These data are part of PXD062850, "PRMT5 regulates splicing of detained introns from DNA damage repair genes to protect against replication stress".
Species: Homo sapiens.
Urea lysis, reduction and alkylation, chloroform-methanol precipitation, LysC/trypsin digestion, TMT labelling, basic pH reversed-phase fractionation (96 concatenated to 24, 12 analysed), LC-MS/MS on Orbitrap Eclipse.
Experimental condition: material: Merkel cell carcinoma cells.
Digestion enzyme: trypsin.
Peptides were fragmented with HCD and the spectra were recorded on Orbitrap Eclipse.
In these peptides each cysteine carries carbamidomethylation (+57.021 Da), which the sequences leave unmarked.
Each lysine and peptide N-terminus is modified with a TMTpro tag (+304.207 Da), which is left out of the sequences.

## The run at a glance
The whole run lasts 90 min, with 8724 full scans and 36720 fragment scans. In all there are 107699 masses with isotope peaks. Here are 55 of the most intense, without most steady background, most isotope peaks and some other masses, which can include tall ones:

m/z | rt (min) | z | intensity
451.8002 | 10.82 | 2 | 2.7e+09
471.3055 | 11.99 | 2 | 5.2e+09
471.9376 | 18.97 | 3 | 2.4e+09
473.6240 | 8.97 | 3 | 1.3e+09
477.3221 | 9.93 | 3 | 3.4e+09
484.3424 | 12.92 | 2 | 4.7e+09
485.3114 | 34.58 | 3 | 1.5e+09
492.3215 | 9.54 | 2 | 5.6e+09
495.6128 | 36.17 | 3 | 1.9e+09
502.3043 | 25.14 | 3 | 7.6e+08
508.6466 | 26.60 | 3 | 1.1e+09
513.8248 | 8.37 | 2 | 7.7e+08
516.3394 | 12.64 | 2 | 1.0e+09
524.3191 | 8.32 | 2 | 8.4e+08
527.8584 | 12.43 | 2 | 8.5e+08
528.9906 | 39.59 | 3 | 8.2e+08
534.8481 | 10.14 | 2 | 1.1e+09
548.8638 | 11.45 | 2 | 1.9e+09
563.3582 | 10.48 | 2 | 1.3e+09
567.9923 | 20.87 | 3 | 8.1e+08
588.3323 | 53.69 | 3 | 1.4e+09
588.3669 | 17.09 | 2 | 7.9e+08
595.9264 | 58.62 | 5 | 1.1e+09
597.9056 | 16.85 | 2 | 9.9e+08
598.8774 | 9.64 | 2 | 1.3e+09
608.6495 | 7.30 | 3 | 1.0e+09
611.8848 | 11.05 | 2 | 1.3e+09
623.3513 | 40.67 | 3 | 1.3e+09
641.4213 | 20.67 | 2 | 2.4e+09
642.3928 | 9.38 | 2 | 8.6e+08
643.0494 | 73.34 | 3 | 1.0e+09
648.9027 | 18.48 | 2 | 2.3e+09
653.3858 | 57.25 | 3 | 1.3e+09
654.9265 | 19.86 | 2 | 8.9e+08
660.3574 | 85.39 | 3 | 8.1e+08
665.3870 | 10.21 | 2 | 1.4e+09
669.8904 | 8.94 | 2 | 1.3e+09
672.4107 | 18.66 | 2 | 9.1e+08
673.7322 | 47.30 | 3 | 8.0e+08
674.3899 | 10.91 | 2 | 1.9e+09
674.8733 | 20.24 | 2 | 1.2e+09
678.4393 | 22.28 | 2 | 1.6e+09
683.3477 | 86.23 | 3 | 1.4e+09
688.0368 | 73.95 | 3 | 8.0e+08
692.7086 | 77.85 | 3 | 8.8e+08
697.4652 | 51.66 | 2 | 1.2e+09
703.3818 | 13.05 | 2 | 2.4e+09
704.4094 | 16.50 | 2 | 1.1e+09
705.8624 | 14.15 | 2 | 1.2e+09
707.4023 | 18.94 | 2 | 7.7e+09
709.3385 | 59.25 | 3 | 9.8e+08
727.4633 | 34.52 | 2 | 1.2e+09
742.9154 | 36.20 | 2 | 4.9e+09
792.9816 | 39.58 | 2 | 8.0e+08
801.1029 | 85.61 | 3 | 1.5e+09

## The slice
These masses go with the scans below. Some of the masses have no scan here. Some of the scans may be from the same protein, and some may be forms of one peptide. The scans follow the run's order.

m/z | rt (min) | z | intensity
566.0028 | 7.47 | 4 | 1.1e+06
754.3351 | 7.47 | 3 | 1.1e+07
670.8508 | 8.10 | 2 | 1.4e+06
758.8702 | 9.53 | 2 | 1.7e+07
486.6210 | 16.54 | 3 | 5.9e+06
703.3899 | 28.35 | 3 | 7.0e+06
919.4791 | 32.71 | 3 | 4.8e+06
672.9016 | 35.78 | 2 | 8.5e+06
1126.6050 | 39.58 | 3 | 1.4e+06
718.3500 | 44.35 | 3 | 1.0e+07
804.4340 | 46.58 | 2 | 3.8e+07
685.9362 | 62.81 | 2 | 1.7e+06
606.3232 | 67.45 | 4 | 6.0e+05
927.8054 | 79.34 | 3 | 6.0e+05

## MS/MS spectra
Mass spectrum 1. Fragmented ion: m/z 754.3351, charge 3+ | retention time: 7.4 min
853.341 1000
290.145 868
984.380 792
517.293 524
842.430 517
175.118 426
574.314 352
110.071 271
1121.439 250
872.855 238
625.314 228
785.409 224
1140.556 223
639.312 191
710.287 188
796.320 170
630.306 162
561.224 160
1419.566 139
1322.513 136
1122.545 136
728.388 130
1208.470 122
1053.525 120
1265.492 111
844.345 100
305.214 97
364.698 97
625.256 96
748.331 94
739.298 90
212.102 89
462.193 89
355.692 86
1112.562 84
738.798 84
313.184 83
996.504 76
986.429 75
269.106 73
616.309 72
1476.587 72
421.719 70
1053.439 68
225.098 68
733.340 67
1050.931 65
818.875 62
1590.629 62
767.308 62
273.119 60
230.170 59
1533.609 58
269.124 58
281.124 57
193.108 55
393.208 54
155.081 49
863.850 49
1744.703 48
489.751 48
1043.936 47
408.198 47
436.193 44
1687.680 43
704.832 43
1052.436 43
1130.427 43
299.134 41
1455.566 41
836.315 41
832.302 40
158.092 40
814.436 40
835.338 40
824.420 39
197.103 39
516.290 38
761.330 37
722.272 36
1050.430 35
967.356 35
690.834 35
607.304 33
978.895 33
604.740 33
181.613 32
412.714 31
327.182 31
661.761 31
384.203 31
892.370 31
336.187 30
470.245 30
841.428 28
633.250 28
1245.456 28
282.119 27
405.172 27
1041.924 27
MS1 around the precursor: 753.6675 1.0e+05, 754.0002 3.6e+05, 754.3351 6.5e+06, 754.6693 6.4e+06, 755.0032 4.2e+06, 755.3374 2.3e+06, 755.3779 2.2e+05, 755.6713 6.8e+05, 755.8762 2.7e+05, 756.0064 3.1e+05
Ion assignments:
| m/z | ion |
|---|---|
| 110.07 | imm. H |
| 155.08 | GP internal |
| 158.09 | y1-NH3 |
| 175.12 | y1 |
| 197.10 | SH-CO internal |
| 212.10 | GPG internal |
| 225.10 | SH internal |
| 269.11 | HM internal |
| 269.12 | GPGG internal |
| 273.12 | y2-NH3 |
| 282.12 | GSH internal |
| 290.15 | y2 |
| 299.13 | PGGS internal |
| 305.21 | whole tag |
| 405.17 | y3 |
| 436.19 | PGGSH internal |
| 462.19 | y4 |
| 517.29 | b2 |
| 561.22 | y10++ |
| 574.31 | b3 |
| 604.74 | y11++ |
| 625.26 | y5 |
| 630.31 | b12-H2O++ |
| 633.25 | y12++ |
| 639.31 | b12++ |
| 661.76 | y13++ |
| 704.83 | b13++ |
| 710.29 | y14++ |
| 722.27 | y6-NH3 |
| 728.39 | b5 |
| 733.34 | b14++ |
| 738.80 | y15++ |
| 739.30 | y6 |
| 748.33 | parent-H2O+++ |
| 767.31 | y16++ |
| 785.41 | b6 |
| 796.32 | y7 |
| 814.44 | a7 |
| 818.88 | b16++ |
| 824.42 | b7-H2O |
| 835.34 | y8-H2O |
| 836.32 | y8-NH3 |
| 842.43 | b7 |
| 844.35 | y18++ |
| 853.34 | y8 |
| 863.85 | y19-H2O++ |
| 872.86 | y19++ |
| 967.36 | y9-NH3 |
| 984.38 | y9 |
| 986.43 | b19++ |
| 996.50 | b9 |
| 1043.94 | b20++ |
| 1053.53 | b10 |
| 1112.56 | a11 |
| 1121.44 | y10 |
| 1122.55 | b11-H2O |
| 1140.56 | b11 |
| 1208.47 | y11 |
| 1265.49 | y12 |
| 1322.51 | y13 |
| 1419.57 | y14 |
| 1476.59 | y15 |
| 1533.61 | y16 |
| 1590.63 | y17 |
| 1687.68 | y18 |
| 1744.70 | y19 |
Peptide matches: {"PDGPGGGPGGSHMGGNYGDDR": "confident, 99%"}
Protein: RNA-binding protein FUS (FUS, P35637)

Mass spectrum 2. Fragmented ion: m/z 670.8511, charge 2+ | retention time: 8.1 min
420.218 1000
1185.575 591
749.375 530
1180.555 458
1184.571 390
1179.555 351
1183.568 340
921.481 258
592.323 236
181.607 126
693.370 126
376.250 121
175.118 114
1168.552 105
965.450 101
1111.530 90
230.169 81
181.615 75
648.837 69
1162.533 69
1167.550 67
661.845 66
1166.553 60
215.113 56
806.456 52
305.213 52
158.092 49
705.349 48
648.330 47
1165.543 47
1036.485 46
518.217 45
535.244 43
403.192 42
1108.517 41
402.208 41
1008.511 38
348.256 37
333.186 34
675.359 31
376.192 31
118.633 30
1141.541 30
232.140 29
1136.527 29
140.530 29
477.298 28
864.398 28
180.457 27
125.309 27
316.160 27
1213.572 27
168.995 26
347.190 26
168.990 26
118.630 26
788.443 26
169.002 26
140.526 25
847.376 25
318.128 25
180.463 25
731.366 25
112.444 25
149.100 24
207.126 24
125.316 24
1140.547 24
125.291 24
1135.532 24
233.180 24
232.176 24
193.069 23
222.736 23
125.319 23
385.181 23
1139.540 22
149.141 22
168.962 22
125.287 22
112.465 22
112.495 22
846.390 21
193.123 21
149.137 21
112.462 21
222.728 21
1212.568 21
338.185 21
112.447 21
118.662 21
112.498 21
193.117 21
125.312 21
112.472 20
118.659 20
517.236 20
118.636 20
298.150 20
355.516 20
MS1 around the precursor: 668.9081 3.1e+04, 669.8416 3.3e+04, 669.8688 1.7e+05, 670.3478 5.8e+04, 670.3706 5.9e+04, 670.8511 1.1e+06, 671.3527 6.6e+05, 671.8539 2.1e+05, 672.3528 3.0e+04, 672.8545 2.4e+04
Ion assignments:
| m/z | ion |
|---|---|
| 158.09 | y1-NH3 |
| 175.12 | y1 |
| 215.11 | y2-NH3 |
| 232.14 | y2 |
| 305.21 | whole tag |
| 316.16 | y3-NH3 |
| 318.13 | TDT internal |
| 333.19 | y3 |
| 348.26 | a1 |
| 376.25 | b1 |
| 402.21 | y4-H2O |
| 403.19 | y4-NH3 |
| 420.22 | y4 |
| 477.30 | b2 |
| 517.24 | y5-H2O |
| 518.22 | y5-NH3 |
| 535.24 | y5 |
| 592.32 | b3 |
| 648.33 | y6 |
| 661.85 | parent-H2O++ |
| 675.36 | b4-H2O |
| 693.37 | b4 |
| 731.37 | y7-H2O |
| 749.38 | y7 |
| 788.44 | b5-H2O |
| 806.46 | b5 |
| 846.39 | y8-H2O |
| 847.38 | y8-NH3 |
| 864.40 | y8 |
| 921.48 | b6 |
| 965.45 | y9 |
| 1008.51 | b7 |
Peptide matches: {"ATDTLDSTGR": "confident, 99%"}
Protein: Pseudouridylate synthase TRUB1 (TRUB1, Q8WWH5)

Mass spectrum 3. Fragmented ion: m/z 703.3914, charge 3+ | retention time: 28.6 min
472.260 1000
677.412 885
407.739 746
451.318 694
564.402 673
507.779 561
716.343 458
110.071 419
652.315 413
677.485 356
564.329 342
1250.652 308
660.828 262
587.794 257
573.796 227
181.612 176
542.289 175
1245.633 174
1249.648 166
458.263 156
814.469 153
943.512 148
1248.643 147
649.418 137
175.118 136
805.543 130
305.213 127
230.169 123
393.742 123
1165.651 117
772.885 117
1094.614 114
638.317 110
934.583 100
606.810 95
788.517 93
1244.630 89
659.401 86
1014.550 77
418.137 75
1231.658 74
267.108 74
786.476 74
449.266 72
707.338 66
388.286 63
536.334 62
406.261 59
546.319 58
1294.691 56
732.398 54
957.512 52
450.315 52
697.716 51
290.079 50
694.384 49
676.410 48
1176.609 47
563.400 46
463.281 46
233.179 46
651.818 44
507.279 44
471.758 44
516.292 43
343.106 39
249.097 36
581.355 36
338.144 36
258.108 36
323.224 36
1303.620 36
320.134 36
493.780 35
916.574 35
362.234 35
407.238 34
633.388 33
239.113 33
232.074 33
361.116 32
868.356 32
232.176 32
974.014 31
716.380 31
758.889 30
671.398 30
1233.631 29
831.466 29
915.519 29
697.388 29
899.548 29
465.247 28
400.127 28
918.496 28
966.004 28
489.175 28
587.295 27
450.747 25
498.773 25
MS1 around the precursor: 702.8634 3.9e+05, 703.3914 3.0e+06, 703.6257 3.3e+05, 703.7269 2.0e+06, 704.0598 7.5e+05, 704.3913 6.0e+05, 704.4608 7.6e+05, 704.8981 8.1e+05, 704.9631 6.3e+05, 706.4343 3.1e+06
Ion assignments:
| m/z | ion |
|---|---|
| 110.07 | imm. H |
| 232.07 | AC internal |
| 239.11 | HE-CO internal |
| 249.10 | HE-H2O internal |
| 258.11 | EQ internal |
| 267.11 | HE internal |
| 290.08 | CE internal |
| 305.21 | whole tag |
| 320.13 | HEA-H2O internal |
| 338.14 | HEA internal |
| 343.11 | EAC-H2O internal |
| 361.12 | EAC internal |
| 400.13 | CEQ-H2O internal |
| 406.26 | b1 |
| 407.74 | b5++ |
| 418.14 | CEQ internal |
| 451.32 | y1 |
| 463.28 | b2 |
| 472.26 | b6++ |
| 489.18 | ACEQ internal |
| 498.77 | b7-H2O++ |
| 507.78 | b7++ |
| 536.33 | a3 |
| 546.32 | b3-H2O |
| 564.33 | b3 |
| 564.40 | y2 |
| 587.79 | b8++ |
| 649.42 | a4 |
| 652.32 | b9++ |
| 659.40 | b4-H2O |
| 677.41 | b4 |
| 677.49 | y3 |
| 697.39 | parent-H2O+++ |
| 697.72 | parent-NH3+++ |
| 707.34 | b10-H2O++ |
| 716.34 | b10++ |
| 716.38 | y9++ |
| 772.89 | b11++ |
| 786.48 | a5 |
| 788.52 | y4-NH3 |
| 805.54 | y4 |
| 814.47 | b5 |
| 915.52 | a6 |
| 916.57 | y5-H2O |
| 934.58 | y5 |
| 943.51 | b6 |
| 1014.55 | b7 |
| 1094.61 | y6 |
| 1165.65 | y7 |
| 1294.69 | y8 |
| 1303.62 | b9 |
Peptide matches: {"TGTLHEACEQLLK": "confident, 99%"}
Protein: Conserved oligomeric Golgi complex subunit 3 (COG3, Q96JB2)
Likely co-fragmented peptide: GSPWVSVVDR, charge 2, m/z 703.39; its peaks: y1 175.12, b2 449.27, b4 732.40, b5 831.47, b6 918.50, y8 957.51, b9 1231.66

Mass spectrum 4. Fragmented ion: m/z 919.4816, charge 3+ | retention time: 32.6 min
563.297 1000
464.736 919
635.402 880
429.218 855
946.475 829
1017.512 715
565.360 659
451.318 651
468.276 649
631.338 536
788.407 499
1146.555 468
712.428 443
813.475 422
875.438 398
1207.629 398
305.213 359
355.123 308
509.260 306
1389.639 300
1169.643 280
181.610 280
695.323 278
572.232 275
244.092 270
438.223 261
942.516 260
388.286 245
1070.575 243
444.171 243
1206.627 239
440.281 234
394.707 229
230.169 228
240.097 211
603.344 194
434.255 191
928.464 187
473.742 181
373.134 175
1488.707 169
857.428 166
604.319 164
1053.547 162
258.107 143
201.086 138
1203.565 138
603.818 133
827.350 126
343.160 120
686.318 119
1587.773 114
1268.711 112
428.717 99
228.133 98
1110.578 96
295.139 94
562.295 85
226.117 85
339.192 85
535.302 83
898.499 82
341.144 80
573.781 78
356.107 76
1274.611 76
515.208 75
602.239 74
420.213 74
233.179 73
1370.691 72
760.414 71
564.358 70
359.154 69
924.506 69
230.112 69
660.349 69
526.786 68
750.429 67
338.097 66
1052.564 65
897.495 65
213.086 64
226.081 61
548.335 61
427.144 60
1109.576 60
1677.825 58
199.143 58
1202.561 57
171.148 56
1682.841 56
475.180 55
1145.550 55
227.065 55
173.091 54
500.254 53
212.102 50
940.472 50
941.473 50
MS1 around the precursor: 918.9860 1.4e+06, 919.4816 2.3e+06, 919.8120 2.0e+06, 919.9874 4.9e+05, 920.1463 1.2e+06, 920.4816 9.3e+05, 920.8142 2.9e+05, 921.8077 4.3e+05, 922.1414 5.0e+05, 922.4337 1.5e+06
Ion assignments:
| m/z | ion |
|---|---|
| 171.15 | VV-CO internal |
| 173.09 | AE-CO internal |
| 199.14 | VV internal |
| 201.09 | AE internal |
| 212.10 | SAA-H2O internal |
| 226.12 | PQ internal |
| 228.13 | VQ internal |
| 230.11 | SAA internal |
| 240.10 | EQ-H2O internal |
| 244.09 | QD internal |
| 258.11 | EQ internal |
| 305.21 | whole tag |
| 341.14 | QET-H2O internal |
| 343.16 | QDV internal |
| 355.12 | EQD-H2O internal |
| 359.15 | QET internal |
| 373.13 | EQD internal |
| 434.26 | b1 |
| 444.17 | AEQD internal |
| 451.32 | y1 |
| 526.79 | y6-H2O++ |
| 535.30 | a2 |
| 548.34 | y2-NH3 |
| 563.30 | b2 |
| 565.36 | y2 |
| 660.35 | b3 |
| 712.43 | y3 |
| 760.41 | a4 |
| 788.41 | b4 |
| 813.48 | y4 |
| 857.43 | b5-H2O |
| 875.44 | b5 |
| 924.51 | y5-H2O |
| 928.46 | b6-H2O |
| 942.52 | y5 |
| 946.48 | b6 |
| 1017.51 | b7 |
| 1052.56 | y6-H2O |
| 1053.55 | y6-NH3 |
| 1070.58 | y6 |
| 1146.56 | b8 |
| 1169.64 | y7 |
| 1268.71 | y8 |
| 1274.61 | b9 |
| 1389.64 | b10 |
| 1488.71 | b11 |
| 1587.77 | b12 |
Peptide matches: {"EEPQSAAEQDVVVQETFNK": "confident, 99%"}
Protein: PR domain zinc finger protein 2 (PRDM2, Q13029)

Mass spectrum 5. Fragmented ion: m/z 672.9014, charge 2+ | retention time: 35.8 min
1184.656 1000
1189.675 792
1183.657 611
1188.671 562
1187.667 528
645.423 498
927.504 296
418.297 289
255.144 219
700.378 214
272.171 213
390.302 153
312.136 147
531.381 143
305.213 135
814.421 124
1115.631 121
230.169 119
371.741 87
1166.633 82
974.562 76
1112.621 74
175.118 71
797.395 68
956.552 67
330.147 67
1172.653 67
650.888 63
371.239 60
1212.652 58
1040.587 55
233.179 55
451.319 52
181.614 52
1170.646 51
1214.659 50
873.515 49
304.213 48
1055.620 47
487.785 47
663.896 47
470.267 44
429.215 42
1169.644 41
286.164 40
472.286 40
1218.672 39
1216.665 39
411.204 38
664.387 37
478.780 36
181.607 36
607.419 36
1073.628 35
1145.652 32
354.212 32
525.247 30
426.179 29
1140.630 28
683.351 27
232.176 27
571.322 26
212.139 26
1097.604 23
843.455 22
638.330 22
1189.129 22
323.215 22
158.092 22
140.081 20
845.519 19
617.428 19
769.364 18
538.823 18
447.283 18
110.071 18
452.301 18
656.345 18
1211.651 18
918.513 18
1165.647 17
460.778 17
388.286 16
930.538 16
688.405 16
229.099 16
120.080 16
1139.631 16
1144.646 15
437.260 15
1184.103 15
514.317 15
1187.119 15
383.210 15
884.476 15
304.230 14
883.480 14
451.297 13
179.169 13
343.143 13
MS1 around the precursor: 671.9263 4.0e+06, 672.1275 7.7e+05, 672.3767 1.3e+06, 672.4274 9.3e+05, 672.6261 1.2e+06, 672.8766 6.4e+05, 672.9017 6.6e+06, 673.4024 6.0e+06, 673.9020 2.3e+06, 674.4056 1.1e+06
Ion assignments:
| m/z | ion |
|---|---|
| 158.09 | y1-NH3 |
| 175.12 | y1 |
| 255.14 | y2-NH3 |
| 272.17 | y2 |
| 305.21 | whole tag |
| 312.14 | PMT-H2O internal |
| 330.15 | PMT internal |
| 343.14 | NPM internal |
| 354.21 | y3-NH3 |
| 371.24 | y3 |
| 390.30 | a1 |
| 418.30 | b1 |
| 429.22 | PMTV internal |
| 472.29 | y4 |
| 531.38 | b2 |
| 617.43 | a3 |
| 645.42 | b3 |
| 663.90 | parent-H2O++ |
| 664.39 | parent-NH3++ |
| 683.35 | y6-NH3 |
| 700.38 | y6 |
| 797.40 | y7-NH3 |
| 814.42 | y7 |
| 845.52 | a5 |
| 873.52 | b5 |
| 927.50 | y8 |
| 956.55 | b6-H2O |
| 974.56 | b6 |
| 1055.62 | b7-H2O |
| 1073.63 | b7 |
Peptide matches: {"ILNPMTVPR": "confident, 99%"}
Protein: Conserved oligomeric Golgi complex subunit 3 (COG3, Q96JB2)

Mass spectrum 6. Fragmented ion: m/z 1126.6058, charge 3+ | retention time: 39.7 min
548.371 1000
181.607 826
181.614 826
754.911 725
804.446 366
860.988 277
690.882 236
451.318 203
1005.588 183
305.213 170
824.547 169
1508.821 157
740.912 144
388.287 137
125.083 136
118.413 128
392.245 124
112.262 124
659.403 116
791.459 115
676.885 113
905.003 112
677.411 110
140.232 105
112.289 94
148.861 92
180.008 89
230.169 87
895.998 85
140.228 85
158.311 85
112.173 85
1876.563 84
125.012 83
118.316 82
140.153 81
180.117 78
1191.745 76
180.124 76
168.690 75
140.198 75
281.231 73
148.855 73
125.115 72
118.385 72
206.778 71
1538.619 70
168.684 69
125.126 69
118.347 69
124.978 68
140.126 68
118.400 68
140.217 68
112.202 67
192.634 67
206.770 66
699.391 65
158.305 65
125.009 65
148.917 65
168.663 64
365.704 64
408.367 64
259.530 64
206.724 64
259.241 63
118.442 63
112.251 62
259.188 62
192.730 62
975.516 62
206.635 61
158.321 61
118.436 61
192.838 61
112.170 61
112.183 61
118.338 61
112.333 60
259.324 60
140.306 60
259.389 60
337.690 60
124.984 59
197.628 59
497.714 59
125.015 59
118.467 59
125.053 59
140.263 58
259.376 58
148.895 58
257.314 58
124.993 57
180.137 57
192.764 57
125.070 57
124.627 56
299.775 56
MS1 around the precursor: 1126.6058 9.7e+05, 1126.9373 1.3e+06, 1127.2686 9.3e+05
Ion assignments:
| m/z | ion |
|---|---|
| 305.21 | whole tag |
| 392.25 | b1 |
| 451.32 | y1 |
| 548.37 | y2 |
| 659.40 | y3-H2O |
| 677.41 | y3 |
| 690.88 | b7++ |
| 754.91 | b8++ |
| 791.46 | y4 |
| 804.45 | b9++ |
| 824.55 | b2 |
| 860.99 | b10++ |
| 896.00 | b11-NH3++ |
| 975.52 | b12-H2O++ |
| 1005.59 | y6 |
| 1508.82 | b8 |
Peptide matches: {"SKPESNEQVLSCEYITLNEPK": "confident, 99%"}
Protein: Pseudouridylate synthase TRUB1 (TRUB1, Q8WWH5)

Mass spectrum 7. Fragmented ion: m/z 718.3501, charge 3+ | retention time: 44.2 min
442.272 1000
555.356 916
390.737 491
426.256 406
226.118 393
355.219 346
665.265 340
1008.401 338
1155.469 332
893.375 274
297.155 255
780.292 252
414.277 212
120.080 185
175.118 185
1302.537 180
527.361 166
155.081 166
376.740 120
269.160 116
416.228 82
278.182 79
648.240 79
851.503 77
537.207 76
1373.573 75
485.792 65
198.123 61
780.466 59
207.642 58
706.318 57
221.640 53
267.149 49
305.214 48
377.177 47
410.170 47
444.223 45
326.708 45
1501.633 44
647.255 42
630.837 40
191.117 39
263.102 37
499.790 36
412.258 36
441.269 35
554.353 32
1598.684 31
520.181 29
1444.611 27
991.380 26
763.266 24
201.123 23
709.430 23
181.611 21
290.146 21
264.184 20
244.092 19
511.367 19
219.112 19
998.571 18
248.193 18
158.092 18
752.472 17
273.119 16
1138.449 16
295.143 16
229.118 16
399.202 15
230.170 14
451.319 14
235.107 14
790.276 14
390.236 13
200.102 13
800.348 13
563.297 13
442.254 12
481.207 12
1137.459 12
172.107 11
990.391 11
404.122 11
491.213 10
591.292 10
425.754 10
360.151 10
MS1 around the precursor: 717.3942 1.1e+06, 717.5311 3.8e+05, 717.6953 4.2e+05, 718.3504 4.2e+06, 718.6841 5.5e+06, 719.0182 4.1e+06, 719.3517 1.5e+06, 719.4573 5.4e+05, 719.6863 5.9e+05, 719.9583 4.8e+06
Ion assignments:
| m/z | ion |
|---|---|
| 120.08 | imm. F |
| 155.08 | PG internal |
| 158.09 | y1-NH3 |
| 175.12 | y1 |
| 191.12 | AF-CO internal |
| 200.10 | GAA internal |
| 201.12 | DI-CO internal |
| 219.11 | AF internal |
| 221.64 | b1++ |
| 226.12 | PGA internal |
| 229.12 | DI internal |
| 235.11 | FD-CO internal |
| 244.09 | DQ internal |
| 263.10 | FD internal |
| 267.15 | FF-CO internal |
| 273.12 | y2-NH3 |
| 278.18 | b2++ |
| 290.15 | y2 |
| 295.14 | FF internal |
| 297.16 | PGAA internal |
| 305.21 | whole tag |
| 326.71 | b3++ |
| 355.22 | b4++ |
| 360.15 | y3-NH3 |
| 377.18 | y3 |
| 390.74 | b5++ |
| 404.12 | DQC internal |
| 410.17 | FFD internal |
| 414.28 | a1 |
| 426.26 | b6++ |
| 442.27 | b1 |
| 444.22 | PGAAF internal |
| 481.21 | AFFD internal |
| 491.21 | FDID internal |
| 499.79 | b7++ |
| 520.18 | y4-NH3 |
| 527.36 | a2 |
| 537.21 | y4 |
| 555.36 | b2 |
| 591.29 | PGAAFF internal |
| 630.84 | b9++ |
| 647.26 | y5-H2O |
| 648.24 | y5-NH3 |
| 665.27 | y5 |
| 709.43 | b4 |
| 752.47 | a5 |
| 763.27 | y6-NH3 |
| 780.29 | y6 |
| 780.47 | b5 |
| 851.50 | b6 |
| 893.38 | y7 |
| 990.39 | y8-H2O |
| 991.38 | y8-NH3 |
| 998.57 | b7 |
| 1008.40 | y8 |
| 1137.46 | y9-H2O |
| 1138.45 | y9-NH3 |
| 1155.47 | y9 |
| 1302.54 | y10 |
| 1373.57 | y11 |
| 1444.61 | y12 |
| 1501.63 | y13 |
| 1598.68 | y14 |
Peptide matches: {"HIPGAAFFDIDQCSDR": "confident, 99%"}
Protein: 3-mercaptopyruvate sulfurtransferase (MPST, P25325)

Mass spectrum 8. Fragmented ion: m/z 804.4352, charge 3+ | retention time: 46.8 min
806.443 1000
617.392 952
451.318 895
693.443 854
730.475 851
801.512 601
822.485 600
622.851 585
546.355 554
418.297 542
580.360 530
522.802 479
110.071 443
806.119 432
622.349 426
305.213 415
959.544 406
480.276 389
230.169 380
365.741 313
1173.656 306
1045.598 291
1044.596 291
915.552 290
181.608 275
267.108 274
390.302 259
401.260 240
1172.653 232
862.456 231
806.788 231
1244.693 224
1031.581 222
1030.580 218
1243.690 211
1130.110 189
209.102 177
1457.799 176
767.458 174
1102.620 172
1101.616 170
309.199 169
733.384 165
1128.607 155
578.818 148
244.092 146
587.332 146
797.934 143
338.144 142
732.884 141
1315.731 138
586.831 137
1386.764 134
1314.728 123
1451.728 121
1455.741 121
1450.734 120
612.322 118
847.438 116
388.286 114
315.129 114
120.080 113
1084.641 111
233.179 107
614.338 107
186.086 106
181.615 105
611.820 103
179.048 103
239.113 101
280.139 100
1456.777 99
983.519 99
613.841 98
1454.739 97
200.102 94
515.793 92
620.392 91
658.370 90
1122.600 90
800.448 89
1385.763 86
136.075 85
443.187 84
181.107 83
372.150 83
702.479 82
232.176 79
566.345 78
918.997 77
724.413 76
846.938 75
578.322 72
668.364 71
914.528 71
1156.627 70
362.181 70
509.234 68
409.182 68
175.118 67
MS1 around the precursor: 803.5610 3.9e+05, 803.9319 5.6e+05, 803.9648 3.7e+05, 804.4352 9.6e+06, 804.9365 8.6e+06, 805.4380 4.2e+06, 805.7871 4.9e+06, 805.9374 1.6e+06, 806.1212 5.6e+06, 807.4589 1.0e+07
Ion assignments:
| m/z | ion |
|---|---|
| 136.08 | imm. Y |
| 578.32 | b8-H2O++ |
| 578.82 | b8-NH3++ |
| 587.33 | b8++ |
| 613.84 | b9-H2O++ |
| 614.34 | b9-NH3++ |
| 622.35 | y4 |
| 622.85 | b9++ |
| 658.37 | b10++ |
| 668.36 | y11++ |
| 1156.63 | b8-NH3 |
| 1173.66 | b8 |
| 1244.69 | b9 |
| 1315.73 | b10 |
Peptide matches: {"LASRCSPPAAPYITRQYR": "possible, 55%", "something else": "possible, 45%"}
Protein: PR domain zinc finger protein 2 (PRDM2, Q13029), if the peptide is right

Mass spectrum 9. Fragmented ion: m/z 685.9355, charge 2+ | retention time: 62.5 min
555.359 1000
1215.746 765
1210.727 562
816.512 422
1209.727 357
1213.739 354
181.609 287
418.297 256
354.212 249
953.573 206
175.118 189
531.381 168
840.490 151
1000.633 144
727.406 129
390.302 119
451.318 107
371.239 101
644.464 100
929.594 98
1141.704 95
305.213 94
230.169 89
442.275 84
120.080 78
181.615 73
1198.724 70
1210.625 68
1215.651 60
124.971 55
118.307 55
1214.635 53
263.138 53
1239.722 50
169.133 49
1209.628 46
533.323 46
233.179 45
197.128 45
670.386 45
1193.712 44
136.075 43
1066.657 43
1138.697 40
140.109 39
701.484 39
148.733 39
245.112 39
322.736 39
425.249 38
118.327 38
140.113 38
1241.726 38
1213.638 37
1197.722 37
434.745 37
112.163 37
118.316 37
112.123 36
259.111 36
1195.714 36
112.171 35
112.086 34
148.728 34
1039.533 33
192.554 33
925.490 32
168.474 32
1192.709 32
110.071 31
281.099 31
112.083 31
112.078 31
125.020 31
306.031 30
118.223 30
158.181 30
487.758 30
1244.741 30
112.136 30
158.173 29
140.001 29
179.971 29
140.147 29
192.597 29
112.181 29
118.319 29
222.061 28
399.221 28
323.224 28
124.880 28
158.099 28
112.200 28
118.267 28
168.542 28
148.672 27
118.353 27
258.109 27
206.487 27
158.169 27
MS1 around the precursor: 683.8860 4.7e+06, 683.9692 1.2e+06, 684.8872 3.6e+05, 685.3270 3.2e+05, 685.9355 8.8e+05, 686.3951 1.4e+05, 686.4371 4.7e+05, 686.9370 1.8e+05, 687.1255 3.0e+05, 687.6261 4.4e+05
Ion assignments:
| m/z | ion |
|---|---|
| 112.09 | imm. R-NH3 |
| 175.12 | y1 |
| 305.21 | whole tag |
| 354.21 | y3-NH3 |
| 371.24 | y3 |
| 390.30 | a1 |
| 399.22 | LLGD internal |
| 418.30 | b1 |
| 425.25 | y4-NH3 |
| 442.28 | y4 |
| 531.38 | b2 |
| 555.36 | y5 |
| 644.46 | b3 |
| 670.39 | y6 |
| 701.48 | b4 |
| 727.41 | y7 |
| 816.51 | b5 |
| 840.49 | y8 |
| 929.59 | b6 |
| 953.57 | y9 |
| 1000.63 | b7 |
Peptide matches: {"LLLGDLAPVR": "confident, 99%"}
Protein: ATP-binding cassette sub-family F member 3 (ABCF3, Q9NUQ8)

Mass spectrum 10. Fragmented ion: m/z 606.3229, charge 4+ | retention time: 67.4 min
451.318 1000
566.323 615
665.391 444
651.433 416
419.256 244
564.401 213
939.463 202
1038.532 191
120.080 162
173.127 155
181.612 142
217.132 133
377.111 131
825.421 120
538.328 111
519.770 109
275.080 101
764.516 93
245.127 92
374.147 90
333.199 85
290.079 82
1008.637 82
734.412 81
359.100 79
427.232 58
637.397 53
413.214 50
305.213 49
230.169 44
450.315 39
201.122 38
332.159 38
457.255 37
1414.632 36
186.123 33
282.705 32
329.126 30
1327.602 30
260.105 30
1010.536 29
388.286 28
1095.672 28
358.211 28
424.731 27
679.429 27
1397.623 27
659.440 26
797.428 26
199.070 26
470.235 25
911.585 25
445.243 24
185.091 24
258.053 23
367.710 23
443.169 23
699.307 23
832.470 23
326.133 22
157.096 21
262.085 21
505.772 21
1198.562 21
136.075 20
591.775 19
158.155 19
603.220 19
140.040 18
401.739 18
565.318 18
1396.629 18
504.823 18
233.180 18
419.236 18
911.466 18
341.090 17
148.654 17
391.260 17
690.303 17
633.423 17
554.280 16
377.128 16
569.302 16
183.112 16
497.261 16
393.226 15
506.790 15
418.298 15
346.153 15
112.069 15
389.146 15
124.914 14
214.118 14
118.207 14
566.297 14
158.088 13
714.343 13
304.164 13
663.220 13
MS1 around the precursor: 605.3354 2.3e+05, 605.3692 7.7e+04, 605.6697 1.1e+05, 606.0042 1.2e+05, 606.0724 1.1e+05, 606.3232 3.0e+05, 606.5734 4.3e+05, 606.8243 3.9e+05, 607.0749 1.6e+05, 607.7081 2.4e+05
Ion assignments:
| m/z | ion |
|---|---|
| 120.08 | imm. F |
| 157.10 | SP-CO internal |
| 173.13 | LS-CO internal |
| 183.11 | LS-H2O internal |
| 185.09 | SP internal |
| 186.12 | NV-CO internal |
| 201.12 | LS internal |
| 214.12 | NV internal |
| 217.13 | PF-CO internal |
| 245.13 | PF internal |
| 260.11 | VC internal |
| 262.09 | CE-CO internal |
| 275.08 | CN internal |
| 282.71 | y2++ |
| 290.08 | CE internal |
| 305.21 | whole tag |
| 332.16 | SPF internal |
| 358.21 | PFL internal |
| 359.10 | CES-H2O internal |
| 374.15 | VCN internal |
| 377.11 | CES internal |
| 389.15 | VCE internal |
| 391.26 | a1 |
| 419.26 | b1 |
| 445.24 | SPFL internal |
| 451.32 | y1 |
| 504.82 | y6++ |
| 538.33 | a2 |
| 564.40 | y2 |
| 566.32 | b2 |
| 633.42 | y3-H2O |
| 637.40 | a3 |
| 651.43 | y3 |
| 665.39 | b3 |
| 764.52 | y4 |
| 797.43 | a4 |
| 825.42 | b4 |
| 911.47 | a5 |
| 911.59 | y5 |
| 939.46 | b5 |
| 1008.64 | y6 |
| 1010.54 | a6 |
| 1038.53 | b6 |
| 1095.67 | y7 |
| 1198.56 | b7 |
| 1327.60 | b8 |
| 1396.63 | b9-H2O |
| 1397.62 | b9-H2O isotope |
| 1414.63 | b9 |
Peptide matches: {"NFVCNVCESPFLSIK": "confident, 99%"}
Protein: PR domain zinc finger protein 2 (PRDM2, Q13029)

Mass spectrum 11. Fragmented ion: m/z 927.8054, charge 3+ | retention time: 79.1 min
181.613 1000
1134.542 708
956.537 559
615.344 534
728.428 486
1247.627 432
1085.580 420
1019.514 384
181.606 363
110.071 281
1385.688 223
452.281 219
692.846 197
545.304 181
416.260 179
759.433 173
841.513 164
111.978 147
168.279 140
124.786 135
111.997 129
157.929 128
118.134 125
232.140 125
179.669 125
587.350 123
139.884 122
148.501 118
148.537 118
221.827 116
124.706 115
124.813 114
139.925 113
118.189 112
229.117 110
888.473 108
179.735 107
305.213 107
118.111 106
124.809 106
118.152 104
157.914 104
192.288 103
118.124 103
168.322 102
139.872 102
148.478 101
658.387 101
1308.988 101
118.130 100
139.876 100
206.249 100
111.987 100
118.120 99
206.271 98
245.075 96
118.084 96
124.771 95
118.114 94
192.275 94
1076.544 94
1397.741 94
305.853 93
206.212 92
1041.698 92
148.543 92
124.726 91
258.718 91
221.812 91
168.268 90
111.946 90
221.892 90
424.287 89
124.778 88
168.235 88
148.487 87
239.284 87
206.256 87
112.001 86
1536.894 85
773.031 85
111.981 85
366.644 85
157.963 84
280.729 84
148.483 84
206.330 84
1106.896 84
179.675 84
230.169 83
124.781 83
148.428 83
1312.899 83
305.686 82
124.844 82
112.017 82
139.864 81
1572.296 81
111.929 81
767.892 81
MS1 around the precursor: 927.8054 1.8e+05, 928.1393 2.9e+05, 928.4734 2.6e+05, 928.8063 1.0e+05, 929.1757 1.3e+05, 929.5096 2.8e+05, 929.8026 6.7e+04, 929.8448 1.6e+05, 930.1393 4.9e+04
Ion assignments:
| m/z | ion |
|---|---|
| 110.07 | imm. H |
| 232.14 | y2 |
| 305.21 | whole tag |
| 416.26 | y4 |
| 424.29 | a1 |
| 452.28 | b1 |
| 545.30 | y5 |
| 587.35 | a2 |
| 615.34 | b2 |
| 658.39 | y6 |
| 692.85 | y12++ |
| 728.43 | b3 |
| 759.43 | y7 |
| 767.89 | b10++ |
| 841.51 | b4 |
| 888.47 | y8 |
| 956.54 | b5 |
| 1019.51 | y9 |
| 1085.58 | b6 |
| 1134.54 | y10 |
| 1247.63 | y11 |
Peptide matches: {"FYILDEPTNHLDMETIEALGR": "confident, 99%"}
Protein: ATP-binding cassette sub-family F member 3 (ABCF3, Q9NUQ8)

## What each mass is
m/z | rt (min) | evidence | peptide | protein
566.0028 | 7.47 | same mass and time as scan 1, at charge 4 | PDGPGGGPGGSHMGGNYGDDR | FUS
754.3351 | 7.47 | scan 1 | PDGPGGGPGGSHMGGNYGDDR | FUS
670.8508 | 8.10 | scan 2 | ATDTLDSTGR | TRUB1
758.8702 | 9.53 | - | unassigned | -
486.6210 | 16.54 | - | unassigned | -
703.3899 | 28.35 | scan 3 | TGTLHEACEQLLK | COG3
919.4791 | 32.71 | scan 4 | EEPQSAAEQDVVVQETFNK | PRDM2
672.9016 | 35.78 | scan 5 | ILNPMTVPR | COG3
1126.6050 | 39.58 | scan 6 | SKPESNEQVLSCEYITLNEPK | TRUB1
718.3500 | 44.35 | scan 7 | HIPGAAFFDIDQCSDR | MPST
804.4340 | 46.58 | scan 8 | LASRCSPPAAPYITRQYR (uncertain) | PRDM2, if the peptide is right
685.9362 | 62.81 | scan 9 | LLLGDLAPVR | ABCF3
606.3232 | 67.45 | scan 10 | NFVCNVCESPFLSIK | PRDM2
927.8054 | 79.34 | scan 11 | FYILDEPTNHLDMETIEALGR | ABCF3

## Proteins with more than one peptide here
- Scans 2 and 6: 2 peptides of Pseudouridylate synthase TRUB1 (TRUB1, Q8WWH5). These scans cover residues 158-167 and 320-340 of its 349 residues.
- Scans 3 and 5: 2 peptides of Conserved oligomeric Golgi complex subunit 3 (COG3, Q96JB2). These scans cover residues 169-181 and 649-657 of its 828 residues.
- Scans 4 and 10: 2 peptides of PR domain zinc finger protein 2 (PRDM2, Q13029). These scans cover residues 1114-1147 of its 1718 residues. Scan 8 may belong here too.
- Scans 9 and 11: 2 peptides of ATP-binding cassette sub-family F member 3 (ABCF3, Q9NUQ8). These scans cover residues 537-546 and 631-651 of its 709 residues.